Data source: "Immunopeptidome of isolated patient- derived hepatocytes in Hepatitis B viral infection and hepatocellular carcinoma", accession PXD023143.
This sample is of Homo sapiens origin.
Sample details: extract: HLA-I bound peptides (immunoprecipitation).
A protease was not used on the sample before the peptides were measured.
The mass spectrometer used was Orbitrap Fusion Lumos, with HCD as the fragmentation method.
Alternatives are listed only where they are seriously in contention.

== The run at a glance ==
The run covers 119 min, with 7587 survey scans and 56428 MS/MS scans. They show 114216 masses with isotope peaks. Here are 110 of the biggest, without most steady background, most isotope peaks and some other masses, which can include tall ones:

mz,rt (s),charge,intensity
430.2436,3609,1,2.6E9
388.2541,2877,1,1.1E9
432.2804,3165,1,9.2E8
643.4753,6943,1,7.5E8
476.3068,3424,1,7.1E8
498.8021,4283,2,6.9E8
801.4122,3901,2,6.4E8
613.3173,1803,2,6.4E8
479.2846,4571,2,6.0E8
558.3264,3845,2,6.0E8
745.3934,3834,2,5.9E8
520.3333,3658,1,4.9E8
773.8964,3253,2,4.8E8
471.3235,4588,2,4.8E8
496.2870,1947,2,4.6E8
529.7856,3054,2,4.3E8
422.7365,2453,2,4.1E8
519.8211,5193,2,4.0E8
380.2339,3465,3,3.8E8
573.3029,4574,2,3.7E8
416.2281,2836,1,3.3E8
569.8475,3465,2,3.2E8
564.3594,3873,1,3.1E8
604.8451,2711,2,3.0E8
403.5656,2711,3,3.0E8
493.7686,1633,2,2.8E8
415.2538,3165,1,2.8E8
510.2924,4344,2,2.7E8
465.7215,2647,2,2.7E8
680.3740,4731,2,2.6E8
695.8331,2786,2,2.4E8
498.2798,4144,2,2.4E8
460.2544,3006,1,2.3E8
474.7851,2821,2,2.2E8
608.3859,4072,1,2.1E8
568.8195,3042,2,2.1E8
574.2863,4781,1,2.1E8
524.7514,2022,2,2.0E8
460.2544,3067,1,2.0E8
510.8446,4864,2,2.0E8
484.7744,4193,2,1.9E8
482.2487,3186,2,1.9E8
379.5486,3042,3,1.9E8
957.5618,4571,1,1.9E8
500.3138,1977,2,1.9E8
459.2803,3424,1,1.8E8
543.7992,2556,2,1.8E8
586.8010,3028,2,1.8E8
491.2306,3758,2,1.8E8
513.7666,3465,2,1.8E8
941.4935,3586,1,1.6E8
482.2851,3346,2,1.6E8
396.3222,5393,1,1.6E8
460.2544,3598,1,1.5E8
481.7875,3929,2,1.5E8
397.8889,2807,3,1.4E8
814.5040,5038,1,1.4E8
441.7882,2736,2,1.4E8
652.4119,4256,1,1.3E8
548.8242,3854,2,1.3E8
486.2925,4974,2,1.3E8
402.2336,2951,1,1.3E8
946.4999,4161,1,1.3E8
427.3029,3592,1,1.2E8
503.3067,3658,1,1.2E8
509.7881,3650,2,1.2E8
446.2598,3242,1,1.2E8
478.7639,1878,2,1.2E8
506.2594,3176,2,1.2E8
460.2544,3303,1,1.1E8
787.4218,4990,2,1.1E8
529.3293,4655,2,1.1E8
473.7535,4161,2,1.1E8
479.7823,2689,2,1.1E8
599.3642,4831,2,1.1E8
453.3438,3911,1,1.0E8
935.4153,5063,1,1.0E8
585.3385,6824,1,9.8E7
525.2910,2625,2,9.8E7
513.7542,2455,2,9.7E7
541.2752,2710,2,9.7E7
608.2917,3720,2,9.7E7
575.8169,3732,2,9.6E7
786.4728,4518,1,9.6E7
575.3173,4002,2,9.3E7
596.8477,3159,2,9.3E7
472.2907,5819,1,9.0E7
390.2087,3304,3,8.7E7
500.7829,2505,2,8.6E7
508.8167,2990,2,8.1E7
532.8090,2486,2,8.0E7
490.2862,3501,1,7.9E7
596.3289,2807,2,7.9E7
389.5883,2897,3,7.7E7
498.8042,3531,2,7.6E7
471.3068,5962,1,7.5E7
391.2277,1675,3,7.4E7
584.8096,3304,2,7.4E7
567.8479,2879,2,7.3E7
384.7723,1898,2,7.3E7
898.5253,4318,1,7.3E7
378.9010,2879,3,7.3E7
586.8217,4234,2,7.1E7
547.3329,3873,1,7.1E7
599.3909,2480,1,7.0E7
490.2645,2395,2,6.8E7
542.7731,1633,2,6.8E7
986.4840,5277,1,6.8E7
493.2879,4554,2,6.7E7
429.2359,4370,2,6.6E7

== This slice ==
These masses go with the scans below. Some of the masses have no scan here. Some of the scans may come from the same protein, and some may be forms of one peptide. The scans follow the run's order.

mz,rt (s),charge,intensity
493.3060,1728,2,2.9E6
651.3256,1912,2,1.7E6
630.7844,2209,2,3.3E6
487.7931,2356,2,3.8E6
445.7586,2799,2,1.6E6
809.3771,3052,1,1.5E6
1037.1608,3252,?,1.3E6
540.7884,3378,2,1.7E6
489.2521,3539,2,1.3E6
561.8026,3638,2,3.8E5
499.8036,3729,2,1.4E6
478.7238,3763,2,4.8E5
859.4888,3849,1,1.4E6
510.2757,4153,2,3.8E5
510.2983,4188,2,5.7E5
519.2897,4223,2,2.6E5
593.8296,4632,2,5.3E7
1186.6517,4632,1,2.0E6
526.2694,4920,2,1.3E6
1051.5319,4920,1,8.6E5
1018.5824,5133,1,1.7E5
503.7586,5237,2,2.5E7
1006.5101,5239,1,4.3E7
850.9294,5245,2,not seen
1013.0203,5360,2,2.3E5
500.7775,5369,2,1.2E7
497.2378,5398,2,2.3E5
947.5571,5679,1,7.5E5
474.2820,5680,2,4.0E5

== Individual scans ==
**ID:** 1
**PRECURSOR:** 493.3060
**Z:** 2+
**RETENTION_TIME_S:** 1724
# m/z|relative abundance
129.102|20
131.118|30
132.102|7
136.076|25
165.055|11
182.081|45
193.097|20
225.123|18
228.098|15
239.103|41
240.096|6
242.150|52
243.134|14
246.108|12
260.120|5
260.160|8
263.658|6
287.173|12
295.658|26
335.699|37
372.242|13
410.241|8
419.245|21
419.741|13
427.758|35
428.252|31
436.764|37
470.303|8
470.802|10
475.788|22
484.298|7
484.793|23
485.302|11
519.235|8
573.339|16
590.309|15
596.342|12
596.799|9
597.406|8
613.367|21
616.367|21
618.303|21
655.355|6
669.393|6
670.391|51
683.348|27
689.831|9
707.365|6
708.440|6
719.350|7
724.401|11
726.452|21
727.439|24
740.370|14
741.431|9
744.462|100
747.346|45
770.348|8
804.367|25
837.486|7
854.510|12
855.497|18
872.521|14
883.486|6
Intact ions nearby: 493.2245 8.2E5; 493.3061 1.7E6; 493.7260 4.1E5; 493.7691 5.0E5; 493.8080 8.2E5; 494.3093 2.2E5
Assignments: y1+ +L = 132.102; y2+ +Q = 260.160; y5+ +KVE = 616.367; y6+ +K = 744.462; y7+ +Q = 872.521; y7++ = 436.764; b2+ +LQ = 242.150; b5+ +KKV = 597.406; b6+ +E = 726.452; b7+ +Q = 854.510; b7++ = 427.758; y2-NH3+ = 243.134; y6-NH3+ = 727.439; y7-NH3+ = 855.497; y7-NH3++ = 428.252; b2-NH3+ = 225.123; b6-H2O+ = 708.440; b7-NH3+ = 837.486; b7-NH3++ = 419.245; prec-H2O++ = 484.298; prec-NH3++ = 484.793
Likeliest peptide: LQKKVEQL
ID confidence: high
Further peaks fit a co-eluting peptide: SQRM(+15.99)VEGY, 2+, precursor 493.22. Ions: y1+ = 182.081; y2+ = 239.103; b4+ = 519.235; b5+ = 618.303; b6+ = 747.346; y6+ = 770.348; b7+ = 804.367

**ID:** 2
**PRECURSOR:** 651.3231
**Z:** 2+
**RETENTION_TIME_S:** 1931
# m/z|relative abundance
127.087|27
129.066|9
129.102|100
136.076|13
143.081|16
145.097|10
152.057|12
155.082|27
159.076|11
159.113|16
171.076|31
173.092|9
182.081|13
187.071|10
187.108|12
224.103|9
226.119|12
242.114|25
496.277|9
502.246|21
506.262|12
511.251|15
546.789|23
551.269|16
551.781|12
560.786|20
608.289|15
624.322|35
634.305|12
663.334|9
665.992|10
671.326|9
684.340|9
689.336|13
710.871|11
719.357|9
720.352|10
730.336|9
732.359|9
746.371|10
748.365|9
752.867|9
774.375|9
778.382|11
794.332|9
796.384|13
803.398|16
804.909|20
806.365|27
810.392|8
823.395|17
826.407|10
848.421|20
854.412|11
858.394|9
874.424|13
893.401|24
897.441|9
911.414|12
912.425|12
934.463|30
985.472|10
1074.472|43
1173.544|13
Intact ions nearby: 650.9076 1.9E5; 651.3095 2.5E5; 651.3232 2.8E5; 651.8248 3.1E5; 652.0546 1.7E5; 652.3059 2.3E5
Assignments: y1+ +Y = 182.081; y4+ +KSV = 496.277; y7+ +DGQ = 796.384; y8+ +D = 911.414; y9+ +Y = 1074.472; y10+ +V = 1173.544; b4+ = 506.262; b7+ +DGQ = 806.365; b8+ +K = 934.463; b9++ +S = 511.251; b10++ +V = 560.786; y8-H2O+ = 893.401; b9-H2O++ = 502.246; b10-H2O++ = 551.781; immonium Y = 136.076
Likeliest peptide: KVYDDGQKSVY
ID confidence: high

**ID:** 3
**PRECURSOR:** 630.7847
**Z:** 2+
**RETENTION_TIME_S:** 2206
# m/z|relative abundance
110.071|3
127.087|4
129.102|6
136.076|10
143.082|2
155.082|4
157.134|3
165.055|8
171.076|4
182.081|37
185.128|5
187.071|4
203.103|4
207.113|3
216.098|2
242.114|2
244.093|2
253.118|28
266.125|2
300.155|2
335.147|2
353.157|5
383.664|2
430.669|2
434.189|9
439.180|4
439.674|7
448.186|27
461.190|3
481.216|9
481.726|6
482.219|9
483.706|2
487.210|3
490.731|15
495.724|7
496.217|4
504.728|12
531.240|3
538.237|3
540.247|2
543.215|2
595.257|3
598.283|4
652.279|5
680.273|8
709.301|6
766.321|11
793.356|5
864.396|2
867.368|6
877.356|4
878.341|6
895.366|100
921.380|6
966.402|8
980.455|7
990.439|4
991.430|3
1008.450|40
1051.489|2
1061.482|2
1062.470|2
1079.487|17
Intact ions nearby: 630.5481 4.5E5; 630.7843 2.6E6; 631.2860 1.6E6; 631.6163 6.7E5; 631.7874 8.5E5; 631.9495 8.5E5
Assignments: y1+ +Y = 182.081; y2+ +A = 253.118; b2+ +SQ = 216.098; b3+ +H = 353.157; b4+ +Q = 481.216; b5+ +G = 538.237; b6+ +G = 595.257; b7+ +G = 652.279; b8+ +G = 709.301; b9+ +G = 766.321; b9++ = 383.664; b10+ +E = 895.366; b10++ = 448.186; b11+ +L = 1008.450; b11++ = 504.728; b12+ +A = 1079.487; b12++ = 540.247; b3-H2O+ = 335.147; b10-H2O+ = 877.356; b10-NH3+ = 878.341; b10-H2O++ = 439.180; b10-NH3++ = 439.674; b11-H2O+ = 990.439; b11-NH3+ = 991.430; b11-H2O++ = 495.724; b11-NH3++ = 496.217; b12-H2O+ = 1061.482; b12-NH3+ = 1062.470; b12-H2O++ = 531.240; a10+ = 867.368; a11+ = 980.455; a12+ = 1051.489; internal LA-CO = 157.134; internal LA = 185.128; internal GE = 187.071; internal GGE = 244.093; internal QH = 266.125; internal GEL = 300.155; immonium H = 110.071; immonium Y = 136.076
Likeliest peptide: SQHQGGGGGELAY
ID confidence: high

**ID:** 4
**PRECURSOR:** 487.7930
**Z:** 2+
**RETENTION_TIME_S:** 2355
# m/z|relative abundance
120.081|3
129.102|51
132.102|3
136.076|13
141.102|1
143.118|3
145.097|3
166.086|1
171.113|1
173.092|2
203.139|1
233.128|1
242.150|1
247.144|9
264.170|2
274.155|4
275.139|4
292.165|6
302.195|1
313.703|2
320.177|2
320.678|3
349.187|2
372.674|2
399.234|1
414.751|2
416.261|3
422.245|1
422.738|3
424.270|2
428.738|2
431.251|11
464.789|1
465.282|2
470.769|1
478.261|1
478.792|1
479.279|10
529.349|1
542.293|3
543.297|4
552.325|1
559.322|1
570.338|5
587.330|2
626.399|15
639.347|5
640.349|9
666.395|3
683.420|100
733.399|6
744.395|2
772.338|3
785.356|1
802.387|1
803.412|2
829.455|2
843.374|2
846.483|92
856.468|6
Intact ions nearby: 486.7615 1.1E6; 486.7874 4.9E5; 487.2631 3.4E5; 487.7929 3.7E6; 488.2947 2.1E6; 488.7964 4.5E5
Assignments: y1+ +I = 132.102; y3+ +RQ = 416.261; y4+ +I = 529.349; y5+ +P = 626.399; y5++ = 313.703; y6+ +G = 683.420; y7+ +Y = 846.483; b2+ +KY = 292.165; b3+ +G = 349.187; b5+ +PI = 559.322; b7++ +RQ = 422.245; y2-H2O+ = 242.150; y3-NH3+ = 399.234; y6-NH3+ = 666.395; y7-NH3+ = 829.455; b2-H2O+ = 274.155; b2-NH3+ = 275.139; b5-NH3+ = 542.293; a2+ = 264.170; prec-H2O++ = 478.792; prec-NH3++ = 479.279; internal GPIR = 424.270; immonium Y = 136.076
Likeliest peptide: KYGPIRQI
ID confidence: high

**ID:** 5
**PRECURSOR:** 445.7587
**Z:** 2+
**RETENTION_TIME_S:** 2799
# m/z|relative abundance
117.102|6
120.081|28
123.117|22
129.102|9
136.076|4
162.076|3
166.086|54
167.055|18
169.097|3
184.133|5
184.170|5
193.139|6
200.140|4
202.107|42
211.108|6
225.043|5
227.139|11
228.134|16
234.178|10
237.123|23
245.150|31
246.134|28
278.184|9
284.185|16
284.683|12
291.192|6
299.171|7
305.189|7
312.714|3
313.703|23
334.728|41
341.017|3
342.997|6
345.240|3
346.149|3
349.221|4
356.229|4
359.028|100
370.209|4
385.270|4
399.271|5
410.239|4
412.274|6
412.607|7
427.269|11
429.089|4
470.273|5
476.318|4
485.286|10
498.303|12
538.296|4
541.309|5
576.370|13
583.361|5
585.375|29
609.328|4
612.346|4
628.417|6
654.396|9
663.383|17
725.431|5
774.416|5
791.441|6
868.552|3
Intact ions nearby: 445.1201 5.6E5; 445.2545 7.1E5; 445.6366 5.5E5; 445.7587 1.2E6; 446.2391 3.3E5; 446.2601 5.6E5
Assignments: y1+ +F = 166.086; y2+ +A = 237.123; y6+ = 663.383; y7+ +Q = 791.441; b2+ +VQ = 228.134; b3+ +K = 356.229; b4+ +N = 470.273; b5+ +I = 583.361; b6+ +A = 654.396; b7+ +A = 725.431; y7-NH3+ = 774.416; b2-NH3+ = 211.108; a2+ = 200.140; internal NIA = 299.171; internal NIAA = 370.209; internal KNIA = 427.269; immonium F = 120.081
Likeliest peptide: VQKNIAAF
ID confidence: high

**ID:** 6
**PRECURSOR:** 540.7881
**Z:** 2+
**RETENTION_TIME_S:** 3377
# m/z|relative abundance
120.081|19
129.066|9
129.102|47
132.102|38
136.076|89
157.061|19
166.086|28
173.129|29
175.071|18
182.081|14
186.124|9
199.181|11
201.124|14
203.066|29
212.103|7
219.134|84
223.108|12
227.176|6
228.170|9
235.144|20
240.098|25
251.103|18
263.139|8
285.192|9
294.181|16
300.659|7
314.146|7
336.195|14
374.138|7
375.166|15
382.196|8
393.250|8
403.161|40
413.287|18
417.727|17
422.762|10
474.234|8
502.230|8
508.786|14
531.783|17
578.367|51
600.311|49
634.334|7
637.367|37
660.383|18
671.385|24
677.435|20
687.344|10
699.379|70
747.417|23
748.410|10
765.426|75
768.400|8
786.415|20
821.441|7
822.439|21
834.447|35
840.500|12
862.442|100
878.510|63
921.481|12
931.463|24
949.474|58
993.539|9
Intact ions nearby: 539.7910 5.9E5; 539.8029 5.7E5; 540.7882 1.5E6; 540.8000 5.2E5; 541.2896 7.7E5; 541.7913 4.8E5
Assignments: y1+ +I = 132.102; y2+ +S = 219.134; y3+ +Y = 382.196; y5+ +RV = 637.367; y6+ +Q = 765.426; y7+ +L = 878.510; y8+ +D = 993.539; b2+ +SD = 203.066; b5+ +LQR = 600.311; b5++ = 300.659; b6+ +V = 699.379; b7+ +Y = 862.442; b8+ +S = 949.474; y2-H2O+ = 201.124; y6-H2O+ = 747.417; b8-H2O+ = 931.463; a2+ = 175.071; a6+ = 671.385; a7+ = 834.447; a8+ = 921.481; prec-H2O++ = 531.783; internal YS-CO = 223.108; internal VY-CO = 235.144; internal YS = 251.103; internal VY = 263.139; immonium Y = 136.076
Likeliest peptide: SDLQRVYSI
ID confidence: high

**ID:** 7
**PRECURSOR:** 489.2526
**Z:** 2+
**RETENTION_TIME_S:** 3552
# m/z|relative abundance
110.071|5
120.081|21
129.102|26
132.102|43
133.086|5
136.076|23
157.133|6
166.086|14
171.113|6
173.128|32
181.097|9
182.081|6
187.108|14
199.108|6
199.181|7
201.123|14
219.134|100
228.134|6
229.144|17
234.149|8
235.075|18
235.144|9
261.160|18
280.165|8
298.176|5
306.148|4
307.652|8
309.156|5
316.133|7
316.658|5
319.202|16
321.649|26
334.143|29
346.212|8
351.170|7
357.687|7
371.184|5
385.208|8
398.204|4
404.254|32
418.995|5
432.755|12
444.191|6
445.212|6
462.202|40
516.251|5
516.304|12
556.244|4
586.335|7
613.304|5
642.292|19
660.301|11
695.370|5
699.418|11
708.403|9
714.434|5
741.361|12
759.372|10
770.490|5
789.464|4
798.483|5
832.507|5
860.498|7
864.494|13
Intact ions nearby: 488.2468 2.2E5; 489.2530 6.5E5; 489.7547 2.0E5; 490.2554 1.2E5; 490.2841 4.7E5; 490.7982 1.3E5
Assignments: y1+ +L = 132.102; y2+ +S = 219.134; y5+ +PTV = 516.304; b2+ +M(+15.99)S = 235.075; b3+ +V = 334.143; b4+ +Q = 462.202; b6+ +PT = 660.301; b7+ +V = 759.372; y2-H2O+ = 201.123; b3-H2O+ = 316.133; b4-CH4SO+ = 398.204; b4-H2O+ = 444.191; b6-H2O+ = 642.292; b7-CH4SO+ = 695.370; b7-H2O+ = 741.361; a3+ = 306.148; internal PTV-H2O = 280.165; internal PTV = 298.176; internal PTVS = 385.208
Likeliest peptide: M(+15.99)SVQPTVSL
ID confidence: high

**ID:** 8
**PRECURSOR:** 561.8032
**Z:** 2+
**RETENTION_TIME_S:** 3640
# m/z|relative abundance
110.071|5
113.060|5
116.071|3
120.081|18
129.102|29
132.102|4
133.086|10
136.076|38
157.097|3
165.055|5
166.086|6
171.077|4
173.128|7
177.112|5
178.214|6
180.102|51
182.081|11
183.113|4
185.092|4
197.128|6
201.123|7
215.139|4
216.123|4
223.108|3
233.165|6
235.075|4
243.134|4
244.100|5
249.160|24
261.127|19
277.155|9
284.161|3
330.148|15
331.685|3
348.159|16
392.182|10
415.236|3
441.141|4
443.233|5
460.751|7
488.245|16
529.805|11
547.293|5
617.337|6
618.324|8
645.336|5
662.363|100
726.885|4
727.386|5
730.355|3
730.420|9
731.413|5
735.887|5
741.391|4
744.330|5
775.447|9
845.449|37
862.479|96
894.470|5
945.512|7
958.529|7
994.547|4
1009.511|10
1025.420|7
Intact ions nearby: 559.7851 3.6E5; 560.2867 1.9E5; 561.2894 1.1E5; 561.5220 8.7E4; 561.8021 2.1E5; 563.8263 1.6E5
Assignments: y1+ +Y = 182.081; y5+ = 662.363; y5++ = 331.685; y6+ +I = 775.447; y7+ +S = 862.479; y8+ +M(+15.99) = 1009.511; b2+ +IM(+15.99) = 261.127; b3+ +S = 348.159; y5-NH3+ = 645.336; y7-NH3+ = 845.449; y8-CH4SO+ = 945.512; b2-CH4SO+ = 197.128; b3-CH4SO+ = 284.161; b3-H2O+ = 330.148; b4-H2O+ = 443.233; prec-CH4SO++ = 529.805; internal SI-CO = 173.128; internal SI-H2O = 183.113; internal SI = 201.123; internal M(+15.99)S = 235.075; immonium Y = 136.076
Likeliest peptide: IM(+15.99)SIPNLRY
ID confidence: high

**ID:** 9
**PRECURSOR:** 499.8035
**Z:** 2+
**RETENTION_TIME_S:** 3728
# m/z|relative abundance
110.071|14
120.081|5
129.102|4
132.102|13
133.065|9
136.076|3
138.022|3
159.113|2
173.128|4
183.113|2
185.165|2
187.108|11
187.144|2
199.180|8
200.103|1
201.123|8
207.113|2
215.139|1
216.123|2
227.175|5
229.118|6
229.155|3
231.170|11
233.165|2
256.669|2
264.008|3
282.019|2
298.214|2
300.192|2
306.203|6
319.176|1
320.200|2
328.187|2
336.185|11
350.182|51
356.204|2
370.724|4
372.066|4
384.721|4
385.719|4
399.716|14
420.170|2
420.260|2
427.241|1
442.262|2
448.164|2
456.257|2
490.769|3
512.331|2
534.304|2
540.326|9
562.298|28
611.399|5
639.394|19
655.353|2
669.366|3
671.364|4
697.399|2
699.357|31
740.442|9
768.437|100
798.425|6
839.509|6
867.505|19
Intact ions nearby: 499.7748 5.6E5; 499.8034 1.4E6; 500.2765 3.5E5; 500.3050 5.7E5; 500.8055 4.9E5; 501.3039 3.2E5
Assignments: y1+ +L = 132.102; y2+ +V = 231.170; b2+ +AQ = 200.103; b3+ +R = 356.204; b4+ +A = 427.241; b5+ +L = 540.326; b6+ +V = 639.394; b6++ = 320.200; b7+ +E = 768.437; b7++ = 384.721; b8+ +V = 867.505; a5+ = 512.331; a6+ = 611.399; a7+ = 740.442; a8+ = 839.509; internal VEV = 328.187
Likeliest peptide: AQRALVEVL
ID confidence: high

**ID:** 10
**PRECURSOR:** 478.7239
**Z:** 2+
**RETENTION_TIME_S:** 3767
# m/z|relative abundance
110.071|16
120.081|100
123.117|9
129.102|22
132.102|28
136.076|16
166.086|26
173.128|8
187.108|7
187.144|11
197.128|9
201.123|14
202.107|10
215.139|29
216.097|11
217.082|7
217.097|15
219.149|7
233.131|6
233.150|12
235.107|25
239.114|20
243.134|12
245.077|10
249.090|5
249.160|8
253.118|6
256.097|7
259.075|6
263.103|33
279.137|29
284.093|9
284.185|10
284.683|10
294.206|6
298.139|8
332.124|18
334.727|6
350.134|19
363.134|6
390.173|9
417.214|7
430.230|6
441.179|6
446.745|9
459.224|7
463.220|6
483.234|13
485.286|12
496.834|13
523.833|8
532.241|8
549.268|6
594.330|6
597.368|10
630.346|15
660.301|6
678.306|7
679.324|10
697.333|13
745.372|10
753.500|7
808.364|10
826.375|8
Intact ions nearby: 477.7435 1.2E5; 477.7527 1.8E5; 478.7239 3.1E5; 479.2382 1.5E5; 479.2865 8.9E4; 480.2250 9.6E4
Assignments: y1+ +L = 132.102; y2+ +M(+15.99) = 279.137; b2+ +FD = 263.103; b3+ +S = 350.134; b4+ +L = 463.220; b6+ +SQ = 678.306; y2-CH4SO+ = 215.139; y3-NH3+ = 390.173; y4-CH4SO+ = 430.230; y6-CH4SO+ = 630.346; y7-CH4SO+ = 745.372; b3-H2O+ = 332.124; b5-H2O+ = 532.241; b6-H2O+ = 660.301; a2+ = 235.107; internal SQM(+15.99) = 363.134; immonium F = 120.081
Likeliest peptide: FDSLSQM(+15.99)L
ID confidence: fairly high

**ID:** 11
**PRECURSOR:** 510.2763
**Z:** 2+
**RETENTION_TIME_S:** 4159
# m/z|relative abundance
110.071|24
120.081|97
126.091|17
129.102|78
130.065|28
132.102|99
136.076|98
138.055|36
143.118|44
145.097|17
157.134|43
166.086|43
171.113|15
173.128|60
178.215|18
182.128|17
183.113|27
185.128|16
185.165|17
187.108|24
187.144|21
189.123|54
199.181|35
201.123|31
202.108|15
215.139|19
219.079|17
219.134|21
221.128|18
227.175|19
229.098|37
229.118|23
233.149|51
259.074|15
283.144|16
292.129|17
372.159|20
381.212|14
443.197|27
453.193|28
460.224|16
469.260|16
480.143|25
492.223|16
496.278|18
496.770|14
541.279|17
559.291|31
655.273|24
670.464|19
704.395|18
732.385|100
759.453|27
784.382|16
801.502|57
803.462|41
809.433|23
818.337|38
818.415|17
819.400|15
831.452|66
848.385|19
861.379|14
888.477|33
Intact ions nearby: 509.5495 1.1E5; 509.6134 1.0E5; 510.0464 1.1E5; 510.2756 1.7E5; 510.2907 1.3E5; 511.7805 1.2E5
Assignments: y1+ +I = 132.102; y2+ +T = 233.149; b4+ = 460.224; b5+ +V = 559.291; y2-H2O+ = 215.139; b2-NH3+ = 259.074; b3-NH3+ = 372.159; b4-NH3+ = 443.197; b5-H2O+ = 541.279
Likeliest peptide: QM(+15.99)LAVVETI
ID confidence: fairly high

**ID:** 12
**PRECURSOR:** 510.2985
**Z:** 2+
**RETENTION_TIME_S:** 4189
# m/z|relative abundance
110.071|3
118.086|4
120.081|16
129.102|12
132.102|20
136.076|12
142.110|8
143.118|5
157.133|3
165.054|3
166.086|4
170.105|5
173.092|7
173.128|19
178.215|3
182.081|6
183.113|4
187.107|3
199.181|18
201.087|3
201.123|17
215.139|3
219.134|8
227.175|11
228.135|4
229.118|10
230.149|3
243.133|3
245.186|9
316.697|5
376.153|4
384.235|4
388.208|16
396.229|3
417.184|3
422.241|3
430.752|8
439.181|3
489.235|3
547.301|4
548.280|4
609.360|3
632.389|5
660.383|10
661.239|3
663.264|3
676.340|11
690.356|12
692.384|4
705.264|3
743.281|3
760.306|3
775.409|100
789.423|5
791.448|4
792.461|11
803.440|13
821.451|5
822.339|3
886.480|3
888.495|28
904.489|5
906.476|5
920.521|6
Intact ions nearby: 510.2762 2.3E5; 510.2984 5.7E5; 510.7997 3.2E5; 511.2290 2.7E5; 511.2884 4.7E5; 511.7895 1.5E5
Assignments: y1+ +L = 132.102; y2+ +L = 245.186; y6+ = 792.461; y7+ +Q = 920.521; b2+ +VQ = 228.135; b3+ +R = 384.235; b4+ +Y = 547.301; b5+ +I = 660.383; b6+ +D = 775.409; b6++ = 388.208; b7+ +L = 888.495; y2-H2O+ = 227.175; a5+ = 632.389; internal ID-CO = 201.123; internal ID = 229.118; internal RYID = 548.280; immonium Y = 136.076
Likeliest peptide: VQRYIDLL
ID confidence: low
Other possibilities: VQRYIDLI - low
Leucine and isoleucine cannot be told apart here.

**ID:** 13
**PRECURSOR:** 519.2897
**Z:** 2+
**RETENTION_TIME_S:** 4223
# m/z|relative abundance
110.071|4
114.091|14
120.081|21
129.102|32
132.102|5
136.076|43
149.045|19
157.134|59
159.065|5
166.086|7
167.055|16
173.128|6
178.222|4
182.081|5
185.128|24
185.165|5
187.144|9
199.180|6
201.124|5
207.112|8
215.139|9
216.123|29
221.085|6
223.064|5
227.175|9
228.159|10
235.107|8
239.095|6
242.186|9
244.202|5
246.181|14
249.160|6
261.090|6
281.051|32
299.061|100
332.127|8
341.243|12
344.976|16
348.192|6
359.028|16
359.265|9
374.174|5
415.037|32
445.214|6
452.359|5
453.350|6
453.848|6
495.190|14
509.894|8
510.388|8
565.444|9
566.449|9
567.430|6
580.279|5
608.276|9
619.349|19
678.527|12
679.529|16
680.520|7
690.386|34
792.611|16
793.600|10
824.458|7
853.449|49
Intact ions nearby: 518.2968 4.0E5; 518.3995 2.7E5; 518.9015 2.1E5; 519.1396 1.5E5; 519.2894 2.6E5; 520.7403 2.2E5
Assignments: y2+ +KV = 246.181; y3+ +I = 359.265; y5+ +ME = 619.349; y6+ +A = 690.386; y7+ +Y = 853.449; b2+ +AL = 185.128; b3+ +Y = 348.192; a2+ = 157.134; internal AME = 332.127; internal MEI = 374.174; internal AMEI = 445.214; internal YAME = 495.190; immonium Y = 136.076
Likeliest peptide: ALYAMEIKV
ID confidence: high

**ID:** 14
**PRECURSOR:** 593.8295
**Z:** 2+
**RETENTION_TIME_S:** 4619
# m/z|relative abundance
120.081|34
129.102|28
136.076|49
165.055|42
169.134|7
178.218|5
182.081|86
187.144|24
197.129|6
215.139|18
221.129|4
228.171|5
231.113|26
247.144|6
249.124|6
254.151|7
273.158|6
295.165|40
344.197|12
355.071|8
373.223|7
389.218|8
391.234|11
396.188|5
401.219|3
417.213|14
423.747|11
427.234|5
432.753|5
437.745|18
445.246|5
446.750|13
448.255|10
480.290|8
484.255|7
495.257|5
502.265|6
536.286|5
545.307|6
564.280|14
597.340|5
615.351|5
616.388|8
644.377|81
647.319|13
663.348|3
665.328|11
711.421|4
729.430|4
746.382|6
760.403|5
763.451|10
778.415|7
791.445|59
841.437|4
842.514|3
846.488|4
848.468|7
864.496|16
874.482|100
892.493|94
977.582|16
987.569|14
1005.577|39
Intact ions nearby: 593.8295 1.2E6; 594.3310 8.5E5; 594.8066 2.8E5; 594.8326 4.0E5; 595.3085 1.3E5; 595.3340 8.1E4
Assignments: y1+ +Y = 182.081; y2+ +L = 295.165; b2+ +KV = 228.171; b3+ +Y = 391.234; b4+ +G = 448.255; b5+ +P = 545.307; b5++ = 273.158; b6+ +V = 644.377; b7+ +F = 791.445; b8+ +T = 892.493; b8++ = 446.750; b9+ +L = 1005.577; y7-H2O+ = 778.415; b3-H2O+ = 373.223; b8-H2O+ = 874.482; b8-H2O++ = 437.745; b9-H2O+ = 987.569; a7+ = 763.451; a8+ = 864.496; a9+ = 977.582; internal PV-CO = 169.134; internal TL-CO = 187.144; internal PV = 197.129; internal TL = 215.139; internal FT-CO = 221.129; internal FT-H2O = 231.113; internal VF = 247.144; internal FT = 249.124; internal GPV = 254.151; internal PVF = 344.197; internal GPVF = 401.219; internal VYGP = 417.213; internal PVFT = 445.246; immonium F = 120.081; immonium Y = 136.076
Likeliest peptide: KVYGPVFTLY
ID confidence: high

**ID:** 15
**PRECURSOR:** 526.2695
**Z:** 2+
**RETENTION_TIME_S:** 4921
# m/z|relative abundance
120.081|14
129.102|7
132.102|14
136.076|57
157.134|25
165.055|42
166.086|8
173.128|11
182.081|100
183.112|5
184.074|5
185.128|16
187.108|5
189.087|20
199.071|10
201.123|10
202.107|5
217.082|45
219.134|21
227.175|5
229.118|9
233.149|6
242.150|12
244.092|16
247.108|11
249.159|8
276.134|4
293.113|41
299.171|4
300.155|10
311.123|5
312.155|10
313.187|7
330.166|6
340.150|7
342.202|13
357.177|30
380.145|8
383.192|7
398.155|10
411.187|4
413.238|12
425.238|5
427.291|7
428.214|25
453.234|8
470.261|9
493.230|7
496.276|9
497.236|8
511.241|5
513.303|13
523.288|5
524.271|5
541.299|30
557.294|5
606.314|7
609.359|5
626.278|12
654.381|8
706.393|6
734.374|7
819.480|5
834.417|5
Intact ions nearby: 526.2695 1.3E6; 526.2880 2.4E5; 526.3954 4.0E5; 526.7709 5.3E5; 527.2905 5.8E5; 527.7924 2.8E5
Assignments: y1+ +Y = 182.081; y2+ +E = 311.123; y3+ +S = 398.155; y4+ +L = 511.241; b2+ +AL = 185.128; b3+ +Q = 313.187; b4+ +D = 428.214; b5+ +L = 541.299; b6+ +L = 654.381; y2-H2O+ = 293.113; y3-H2O+ = 380.145; y4-H2O+ = 493.230; y5-H2O+ = 606.314; b4-NH3+ = 411.187; b5-H2O+ = 523.288; b5-NH3+ = 524.271; a2+ = 157.134; a5+ = 513.303; internal LS-CO = 173.128; internal LS-H2O = 183.112; internal SE-CO = 189.087; internal SE-H2O = 199.071; internal LS = 201.123; internal SE = 217.082; internal LL = 227.175; internal DL = 229.118; internal LQ = 242.150; internal QD = 244.092; internal LSE-H2O = 312.155; internal LSE = 330.166; internal DLL = 342.202; internal LQD = 357.177; internal LQDL = 470.261; immonium Y = 136.076
Likeliest peptide: ALQDLLSEY
ID confidence: high

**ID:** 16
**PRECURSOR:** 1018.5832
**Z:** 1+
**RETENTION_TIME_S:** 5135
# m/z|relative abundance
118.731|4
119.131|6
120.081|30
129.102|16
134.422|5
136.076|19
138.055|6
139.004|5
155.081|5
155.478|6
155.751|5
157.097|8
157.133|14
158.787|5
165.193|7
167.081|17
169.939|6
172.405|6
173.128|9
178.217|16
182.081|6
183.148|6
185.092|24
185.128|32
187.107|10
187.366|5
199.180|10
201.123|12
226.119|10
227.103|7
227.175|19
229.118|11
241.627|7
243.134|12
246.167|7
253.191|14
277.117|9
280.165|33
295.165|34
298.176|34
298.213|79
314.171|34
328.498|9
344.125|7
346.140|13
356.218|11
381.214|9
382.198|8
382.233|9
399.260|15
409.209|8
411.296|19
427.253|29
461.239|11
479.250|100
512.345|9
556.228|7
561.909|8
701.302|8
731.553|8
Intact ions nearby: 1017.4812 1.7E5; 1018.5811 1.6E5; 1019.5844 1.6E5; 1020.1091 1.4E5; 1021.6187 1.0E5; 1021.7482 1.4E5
Assignments: y1+ +Y = 182.081; y2+ +L = 295.165; y3+ +S = 382.198; y4+ +P = 479.250; b2+ +AL = 185.128; b3+ +I = 298.213; b4+ +L = 411.296; y4-H2O+ = 461.239; a2+ = 157.133; internal PSL-H2O = 280.165; internal PSL = 298.176; internal ILE = 356.218; immonium Y = 136.076
Likeliest peptide: ALILEPSLY
ID confidence: high

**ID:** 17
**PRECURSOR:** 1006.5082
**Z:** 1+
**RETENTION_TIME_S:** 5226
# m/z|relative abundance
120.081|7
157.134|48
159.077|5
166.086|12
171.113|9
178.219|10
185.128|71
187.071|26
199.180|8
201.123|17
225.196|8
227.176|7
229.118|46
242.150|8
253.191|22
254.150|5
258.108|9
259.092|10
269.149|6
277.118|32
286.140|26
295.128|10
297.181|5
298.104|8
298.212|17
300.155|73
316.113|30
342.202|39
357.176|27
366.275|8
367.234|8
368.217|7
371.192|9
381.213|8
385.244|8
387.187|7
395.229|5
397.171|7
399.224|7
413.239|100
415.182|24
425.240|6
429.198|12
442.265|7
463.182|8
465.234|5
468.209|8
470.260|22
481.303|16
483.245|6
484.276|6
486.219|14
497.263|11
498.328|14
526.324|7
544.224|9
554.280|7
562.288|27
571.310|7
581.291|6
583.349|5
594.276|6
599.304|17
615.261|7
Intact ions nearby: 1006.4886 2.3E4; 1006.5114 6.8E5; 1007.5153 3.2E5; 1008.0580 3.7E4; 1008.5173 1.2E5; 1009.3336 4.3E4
Assignments: y1+ +F = 166.086; y2+ +E = 295.128; y5+ +LGE = 594.276; b2+ +AL = 185.128; b3+ +I = 298.212; b4+ +D = 413.239; b5+ +L = 526.324; b6+ +G = 583.349; y2-H2O+ = 277.118; y4-H2O+ = 463.182; b4-H2O+ = 395.229; a2+ = 157.134; a4+ = 385.244; a5+ = 498.328; internal DLG = 286.140; internal GEE-H2O = 298.104; internal LGE = 300.155; internal GEE = 316.113; internal LID = 342.202; internal IDLG = 399.224; internal DLGE = 415.182; internal LGEE = 429.198; immonium F = 120.081
Likeliest peptide: ALIDLGEEF
ID confidence: high

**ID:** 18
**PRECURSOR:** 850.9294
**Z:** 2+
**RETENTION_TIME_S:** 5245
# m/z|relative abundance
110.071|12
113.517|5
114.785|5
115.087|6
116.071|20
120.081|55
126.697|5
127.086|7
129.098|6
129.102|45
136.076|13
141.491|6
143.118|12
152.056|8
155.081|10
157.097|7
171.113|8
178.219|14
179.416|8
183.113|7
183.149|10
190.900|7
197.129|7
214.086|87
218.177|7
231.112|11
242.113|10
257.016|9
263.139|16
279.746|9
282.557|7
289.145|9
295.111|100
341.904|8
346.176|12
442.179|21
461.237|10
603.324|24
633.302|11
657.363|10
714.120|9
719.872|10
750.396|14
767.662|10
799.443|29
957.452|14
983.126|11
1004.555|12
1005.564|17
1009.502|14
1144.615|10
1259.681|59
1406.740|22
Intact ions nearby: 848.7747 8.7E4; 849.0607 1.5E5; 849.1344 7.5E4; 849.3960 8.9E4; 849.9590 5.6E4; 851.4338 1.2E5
Assignments: y1+ +P = 116.071; y2+ +F = 263.139; y4+ +PT = 461.237; y6+ +PV = 657.363; y9+ +PLH = 1004.555; y12+ +PGT = 1259.681; y13+ +F = 1406.740; b2+ +FM(+15.99) = 295.111; b3+ +F = 442.179; y3-H2O+ = 346.176; y11-H2O+ = 1144.615; b2-CH4SO+ = 231.112; b6-CH4SO+ = 633.302; internal PG-CO = 127.086; internal PG = 155.081; internal PV = 197.129; internal PGTPLH = 603.324; immonium H = 110.071; immonium F = 120.081
Likeliest peptide: FM(+15.99)FPGTPLHPVPTFP
ID confidence: high

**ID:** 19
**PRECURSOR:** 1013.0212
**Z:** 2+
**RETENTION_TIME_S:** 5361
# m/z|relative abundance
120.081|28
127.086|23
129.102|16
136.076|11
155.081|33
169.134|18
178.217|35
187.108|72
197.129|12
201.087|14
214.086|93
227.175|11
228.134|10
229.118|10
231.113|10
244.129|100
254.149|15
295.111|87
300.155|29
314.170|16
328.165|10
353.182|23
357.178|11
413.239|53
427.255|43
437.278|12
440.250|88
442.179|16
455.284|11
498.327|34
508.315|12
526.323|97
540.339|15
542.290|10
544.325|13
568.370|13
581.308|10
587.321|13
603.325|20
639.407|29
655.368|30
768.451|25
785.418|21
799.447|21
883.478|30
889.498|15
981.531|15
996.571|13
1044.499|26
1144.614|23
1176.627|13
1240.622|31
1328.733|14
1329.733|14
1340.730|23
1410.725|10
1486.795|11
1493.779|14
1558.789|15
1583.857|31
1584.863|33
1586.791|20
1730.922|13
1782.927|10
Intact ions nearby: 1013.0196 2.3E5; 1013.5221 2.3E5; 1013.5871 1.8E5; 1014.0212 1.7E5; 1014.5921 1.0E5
Relative to scan 18, the neutral mass is about 324.18 Da heavier. Shared peaks include that scan's b2+ and b3+. Shifted by that mass: that scan's y1+ to 440.250 (y5+ here), y2+ to 587.321 (y6+ here), y4+ to 785.418 (y8+ here), y6+ to 981.531 (y10+ here), y9+ to 1328.733 (y13+ here).
Assignments: y2+ +PA = 187.108; y3+ +G = 244.129; y5+ +PV = 440.250; y6+ +F = 587.321; y8+ +PT = 785.418; y10+ +PV = 981.531; y13+ +PLH = 1328.733; y15+ +GT = 1486.795; y16+ +P = 1583.857; y17+ +F = 1730.922; b2+ +FM(+15.99) = 295.111; b3+ +F = 442.179; b9+ = 1044.499; b11+ +PV = 1240.622; b2-CH4SO+ = 231.113; b11-CH4SO+ = 1176.627; internal PVG = 254.149; internal PGTP = 353.182; internal PLHPV = 544.325; internal PGTPLH = 603.325; immonium F = 120.081; y13+ M+1 = 1329.733; y16+ M+1 = 1584.863
Likeliest peptide: FM(+15.99)FPGTPLHPVPTFPVGPA
ID confidence: high

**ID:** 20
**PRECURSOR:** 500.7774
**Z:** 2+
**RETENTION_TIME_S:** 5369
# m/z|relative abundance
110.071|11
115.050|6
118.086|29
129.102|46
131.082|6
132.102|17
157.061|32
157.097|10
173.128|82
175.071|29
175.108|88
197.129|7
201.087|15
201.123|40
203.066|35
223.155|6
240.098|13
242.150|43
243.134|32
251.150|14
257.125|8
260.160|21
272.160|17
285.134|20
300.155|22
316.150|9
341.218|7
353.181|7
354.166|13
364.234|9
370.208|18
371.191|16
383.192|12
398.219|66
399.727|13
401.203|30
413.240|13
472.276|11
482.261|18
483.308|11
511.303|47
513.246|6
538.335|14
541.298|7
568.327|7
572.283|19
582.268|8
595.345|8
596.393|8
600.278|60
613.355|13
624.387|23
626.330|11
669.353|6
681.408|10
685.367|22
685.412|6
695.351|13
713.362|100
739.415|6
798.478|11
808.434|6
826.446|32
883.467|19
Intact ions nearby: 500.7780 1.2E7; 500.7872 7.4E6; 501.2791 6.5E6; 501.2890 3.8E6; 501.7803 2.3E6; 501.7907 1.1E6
Assignments: y1+ +V = 118.086; y2+ +G = 175.108; y5+ +HLI = 538.335; b2+ +SD = 203.066; b3+ +L = 316.150; b5+ +FH = 600.278; b6+ +L = 713.362; b7+ +I = 826.446; b8+ +G = 883.467; y2-H2O+ = 157.097; b5-H2O+ = 582.268; b6-H2O+ = 695.351; b7-H2O+ = 808.434; a2+ = 175.071; a5+ = 572.283; a6+ = 685.367; internal HLI = 364.234; internal LFH = 398.219; internal LFHL = 511.303; internal DLFH = 513.246; immonium H = 110.071
Likeliest peptide: SDLFHLIGV
ID confidence: high

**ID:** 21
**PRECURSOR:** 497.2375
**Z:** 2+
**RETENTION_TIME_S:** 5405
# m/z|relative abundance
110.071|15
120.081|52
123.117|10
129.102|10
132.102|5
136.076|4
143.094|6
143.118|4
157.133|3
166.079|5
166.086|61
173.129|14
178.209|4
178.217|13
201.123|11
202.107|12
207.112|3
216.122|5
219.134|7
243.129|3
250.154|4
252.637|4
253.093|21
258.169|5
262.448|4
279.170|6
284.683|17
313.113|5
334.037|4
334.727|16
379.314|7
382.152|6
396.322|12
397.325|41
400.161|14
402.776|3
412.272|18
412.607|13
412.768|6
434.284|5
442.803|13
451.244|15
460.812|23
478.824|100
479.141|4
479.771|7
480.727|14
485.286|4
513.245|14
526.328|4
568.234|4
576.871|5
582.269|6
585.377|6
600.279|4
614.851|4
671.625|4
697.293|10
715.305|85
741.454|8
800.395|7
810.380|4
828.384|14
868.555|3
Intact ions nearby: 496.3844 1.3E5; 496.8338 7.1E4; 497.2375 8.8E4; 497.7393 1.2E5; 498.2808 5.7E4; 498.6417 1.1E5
Assignments: y1+ +F = 166.086; y2+ +L = 279.170; b2+ +HD = 253.093; b3+ +F = 400.161; b4+ +L = 513.245; b5+ +S = 600.279; b6+ +D = 715.305; b7+ +L = 828.384; b3-H2O+ = 382.152; b5-H2O+ = 582.269; b6-H2O+ = 697.293; b7-H2O+ = 810.380; a7+ = 800.395; immonium H = 110.071; immonium F = 120.081
Likeliest peptide: HDFLSDLF
ID confidence: high

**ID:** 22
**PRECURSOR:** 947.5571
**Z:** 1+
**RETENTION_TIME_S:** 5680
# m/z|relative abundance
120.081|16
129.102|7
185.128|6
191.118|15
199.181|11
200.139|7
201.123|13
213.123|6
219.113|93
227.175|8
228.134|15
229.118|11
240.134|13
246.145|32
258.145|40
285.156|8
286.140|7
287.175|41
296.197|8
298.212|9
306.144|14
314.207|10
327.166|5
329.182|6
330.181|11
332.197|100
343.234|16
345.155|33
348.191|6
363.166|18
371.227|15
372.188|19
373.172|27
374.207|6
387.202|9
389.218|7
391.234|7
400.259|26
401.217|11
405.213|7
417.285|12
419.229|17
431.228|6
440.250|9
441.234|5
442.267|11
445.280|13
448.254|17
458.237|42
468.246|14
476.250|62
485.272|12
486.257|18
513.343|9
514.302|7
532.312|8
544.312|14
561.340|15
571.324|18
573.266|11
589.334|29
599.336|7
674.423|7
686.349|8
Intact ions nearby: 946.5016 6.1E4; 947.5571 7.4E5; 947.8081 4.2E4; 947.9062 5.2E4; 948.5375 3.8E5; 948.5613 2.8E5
Assignments: y2+ +NL = 246.145; b2+ +FA = 219.113; b3+ +I = 332.197; b4+ +I = 445.280; b5+ +S = 532.312; b6+ +G = 589.334; y2-H2O+ = 228.134; y5-H2O+ = 485.272; y5-NH3+ = 486.257; y6-NH3+ = 599.336; b5-H2O+ = 514.302; b6-H2O+ = 571.324; a2+ = 191.118; a4+ = 417.285; a6+ = 561.340; internal ISG-H2O = 240.134; internal ISG = 258.145; internal GLN = 285.156; internal IIS-H2O = 296.197; internal AII = 298.212; internal IIS = 314.207; internal IISG = 371.227; internal SGLN = 372.188; immonium F = 120.081
Likeliest peptide: FAIISGLNL
ID confidence: fairly high

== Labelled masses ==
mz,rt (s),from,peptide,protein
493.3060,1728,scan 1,LQKKVEQL,CEBPB
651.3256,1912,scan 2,KVYDDGQKSVY,PALMD
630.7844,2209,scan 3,SQHQGGGGGELAY,CTNNA1
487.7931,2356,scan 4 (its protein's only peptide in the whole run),KYGPIRQI,SF3B6 (rests on one peptide)
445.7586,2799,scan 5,VQKNIAAF,BCHE
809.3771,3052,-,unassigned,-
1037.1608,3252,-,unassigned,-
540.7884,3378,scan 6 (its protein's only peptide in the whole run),SDLQRVYSI,NVL (rests on one peptide)
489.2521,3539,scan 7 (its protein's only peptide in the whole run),M(+15.99)SVQPTVSL,NPM1 (rests on one peptide)
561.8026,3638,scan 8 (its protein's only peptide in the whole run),IM(+15.99)SIPNLRY,DCTN4 (rests on one peptide)
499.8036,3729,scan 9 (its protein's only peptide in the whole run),AQRALVEVL,RETREG3 (rests on one peptide)
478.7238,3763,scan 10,FDSLSQM(+15.99)L,COPZ1
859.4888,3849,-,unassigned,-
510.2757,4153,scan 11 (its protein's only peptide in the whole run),QM(+15.99)LAVVETI,HACD3 (rests on one peptide)
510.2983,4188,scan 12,VQRYIDLL (I or L uncertain),CYP2C9 (or a close relative)
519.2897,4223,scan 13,ALYAMEIKV,PALMD
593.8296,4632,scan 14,KVYGPVFTLY,CYP2C9
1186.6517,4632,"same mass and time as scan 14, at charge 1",KVYGPVFTLY,CYP2C9
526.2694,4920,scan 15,ALQDLLSEY,CTNNA1 (or a close relative)
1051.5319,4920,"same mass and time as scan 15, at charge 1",ALQDLLSEY,CTNNA1 (or a close relative)
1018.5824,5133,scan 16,ALILEPSLY,COPZ1
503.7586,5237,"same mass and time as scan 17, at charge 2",ALIDLGEEF,CYP2C9 (or a close relative)
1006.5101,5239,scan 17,ALIDLGEEF,CYP2C9 (or a close relative)
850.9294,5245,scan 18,FM(+15.99)FPGTPLHPVPTFP,MBNL2
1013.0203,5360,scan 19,FM(+15.99)FPGTPLHPVPTFPVGPA,MBNL2
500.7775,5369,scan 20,SDLFHLIGV,HERC4
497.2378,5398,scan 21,HDFLSDLF,CEBPB
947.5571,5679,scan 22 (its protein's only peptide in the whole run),FAIISGLNL,RAPGEF6 (or a close relative) (rests on one peptide)
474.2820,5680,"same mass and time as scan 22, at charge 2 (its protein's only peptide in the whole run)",FAIISGLNL,RAPGEF6 (or a close relative) (rests on one peptide)

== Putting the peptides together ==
- Scans 1 and 21: 2 peptides of CCAAT/enhancer-binding protein beta (CEBPB, P17676). These scans cover residues 115-122 and 313-320 of its 345 residues.
- Scans 2 and 13: 2 peptides of Palmdelphin (PALMD, Q9NP74). These scans cover residues 172-180 and 208-218 of its 551 residues.
- Scans 3 and 15: 2 peptides of Catenin alpha-1 (CTNNA1, P35221). These scans cover residues 268-280 and 343-351 of its 906 residues. 1 of the peptides could also come from a close relative.
- Scans 10 and 16: 2 peptides of Coatomer subunit zeta-1 (COPZ1, P61923). These scans cover residues 3-11 and 98-105 of its 177 residues.
- Scans 12, 14 and 17: 3 peptides of Cytochrome P450 2C9 (CYP2C9, P11712). These scans cover residues 59-68, 86-94 and 355-362 of its 490 residues. 2 of the peptides could also come from a close relative.
- Scans 18 and 19: 2 peptides of Muscleblind-like protein 2 (MBNL2, Q5VZF2). These scans cover residues 103-121 of its 373 residues.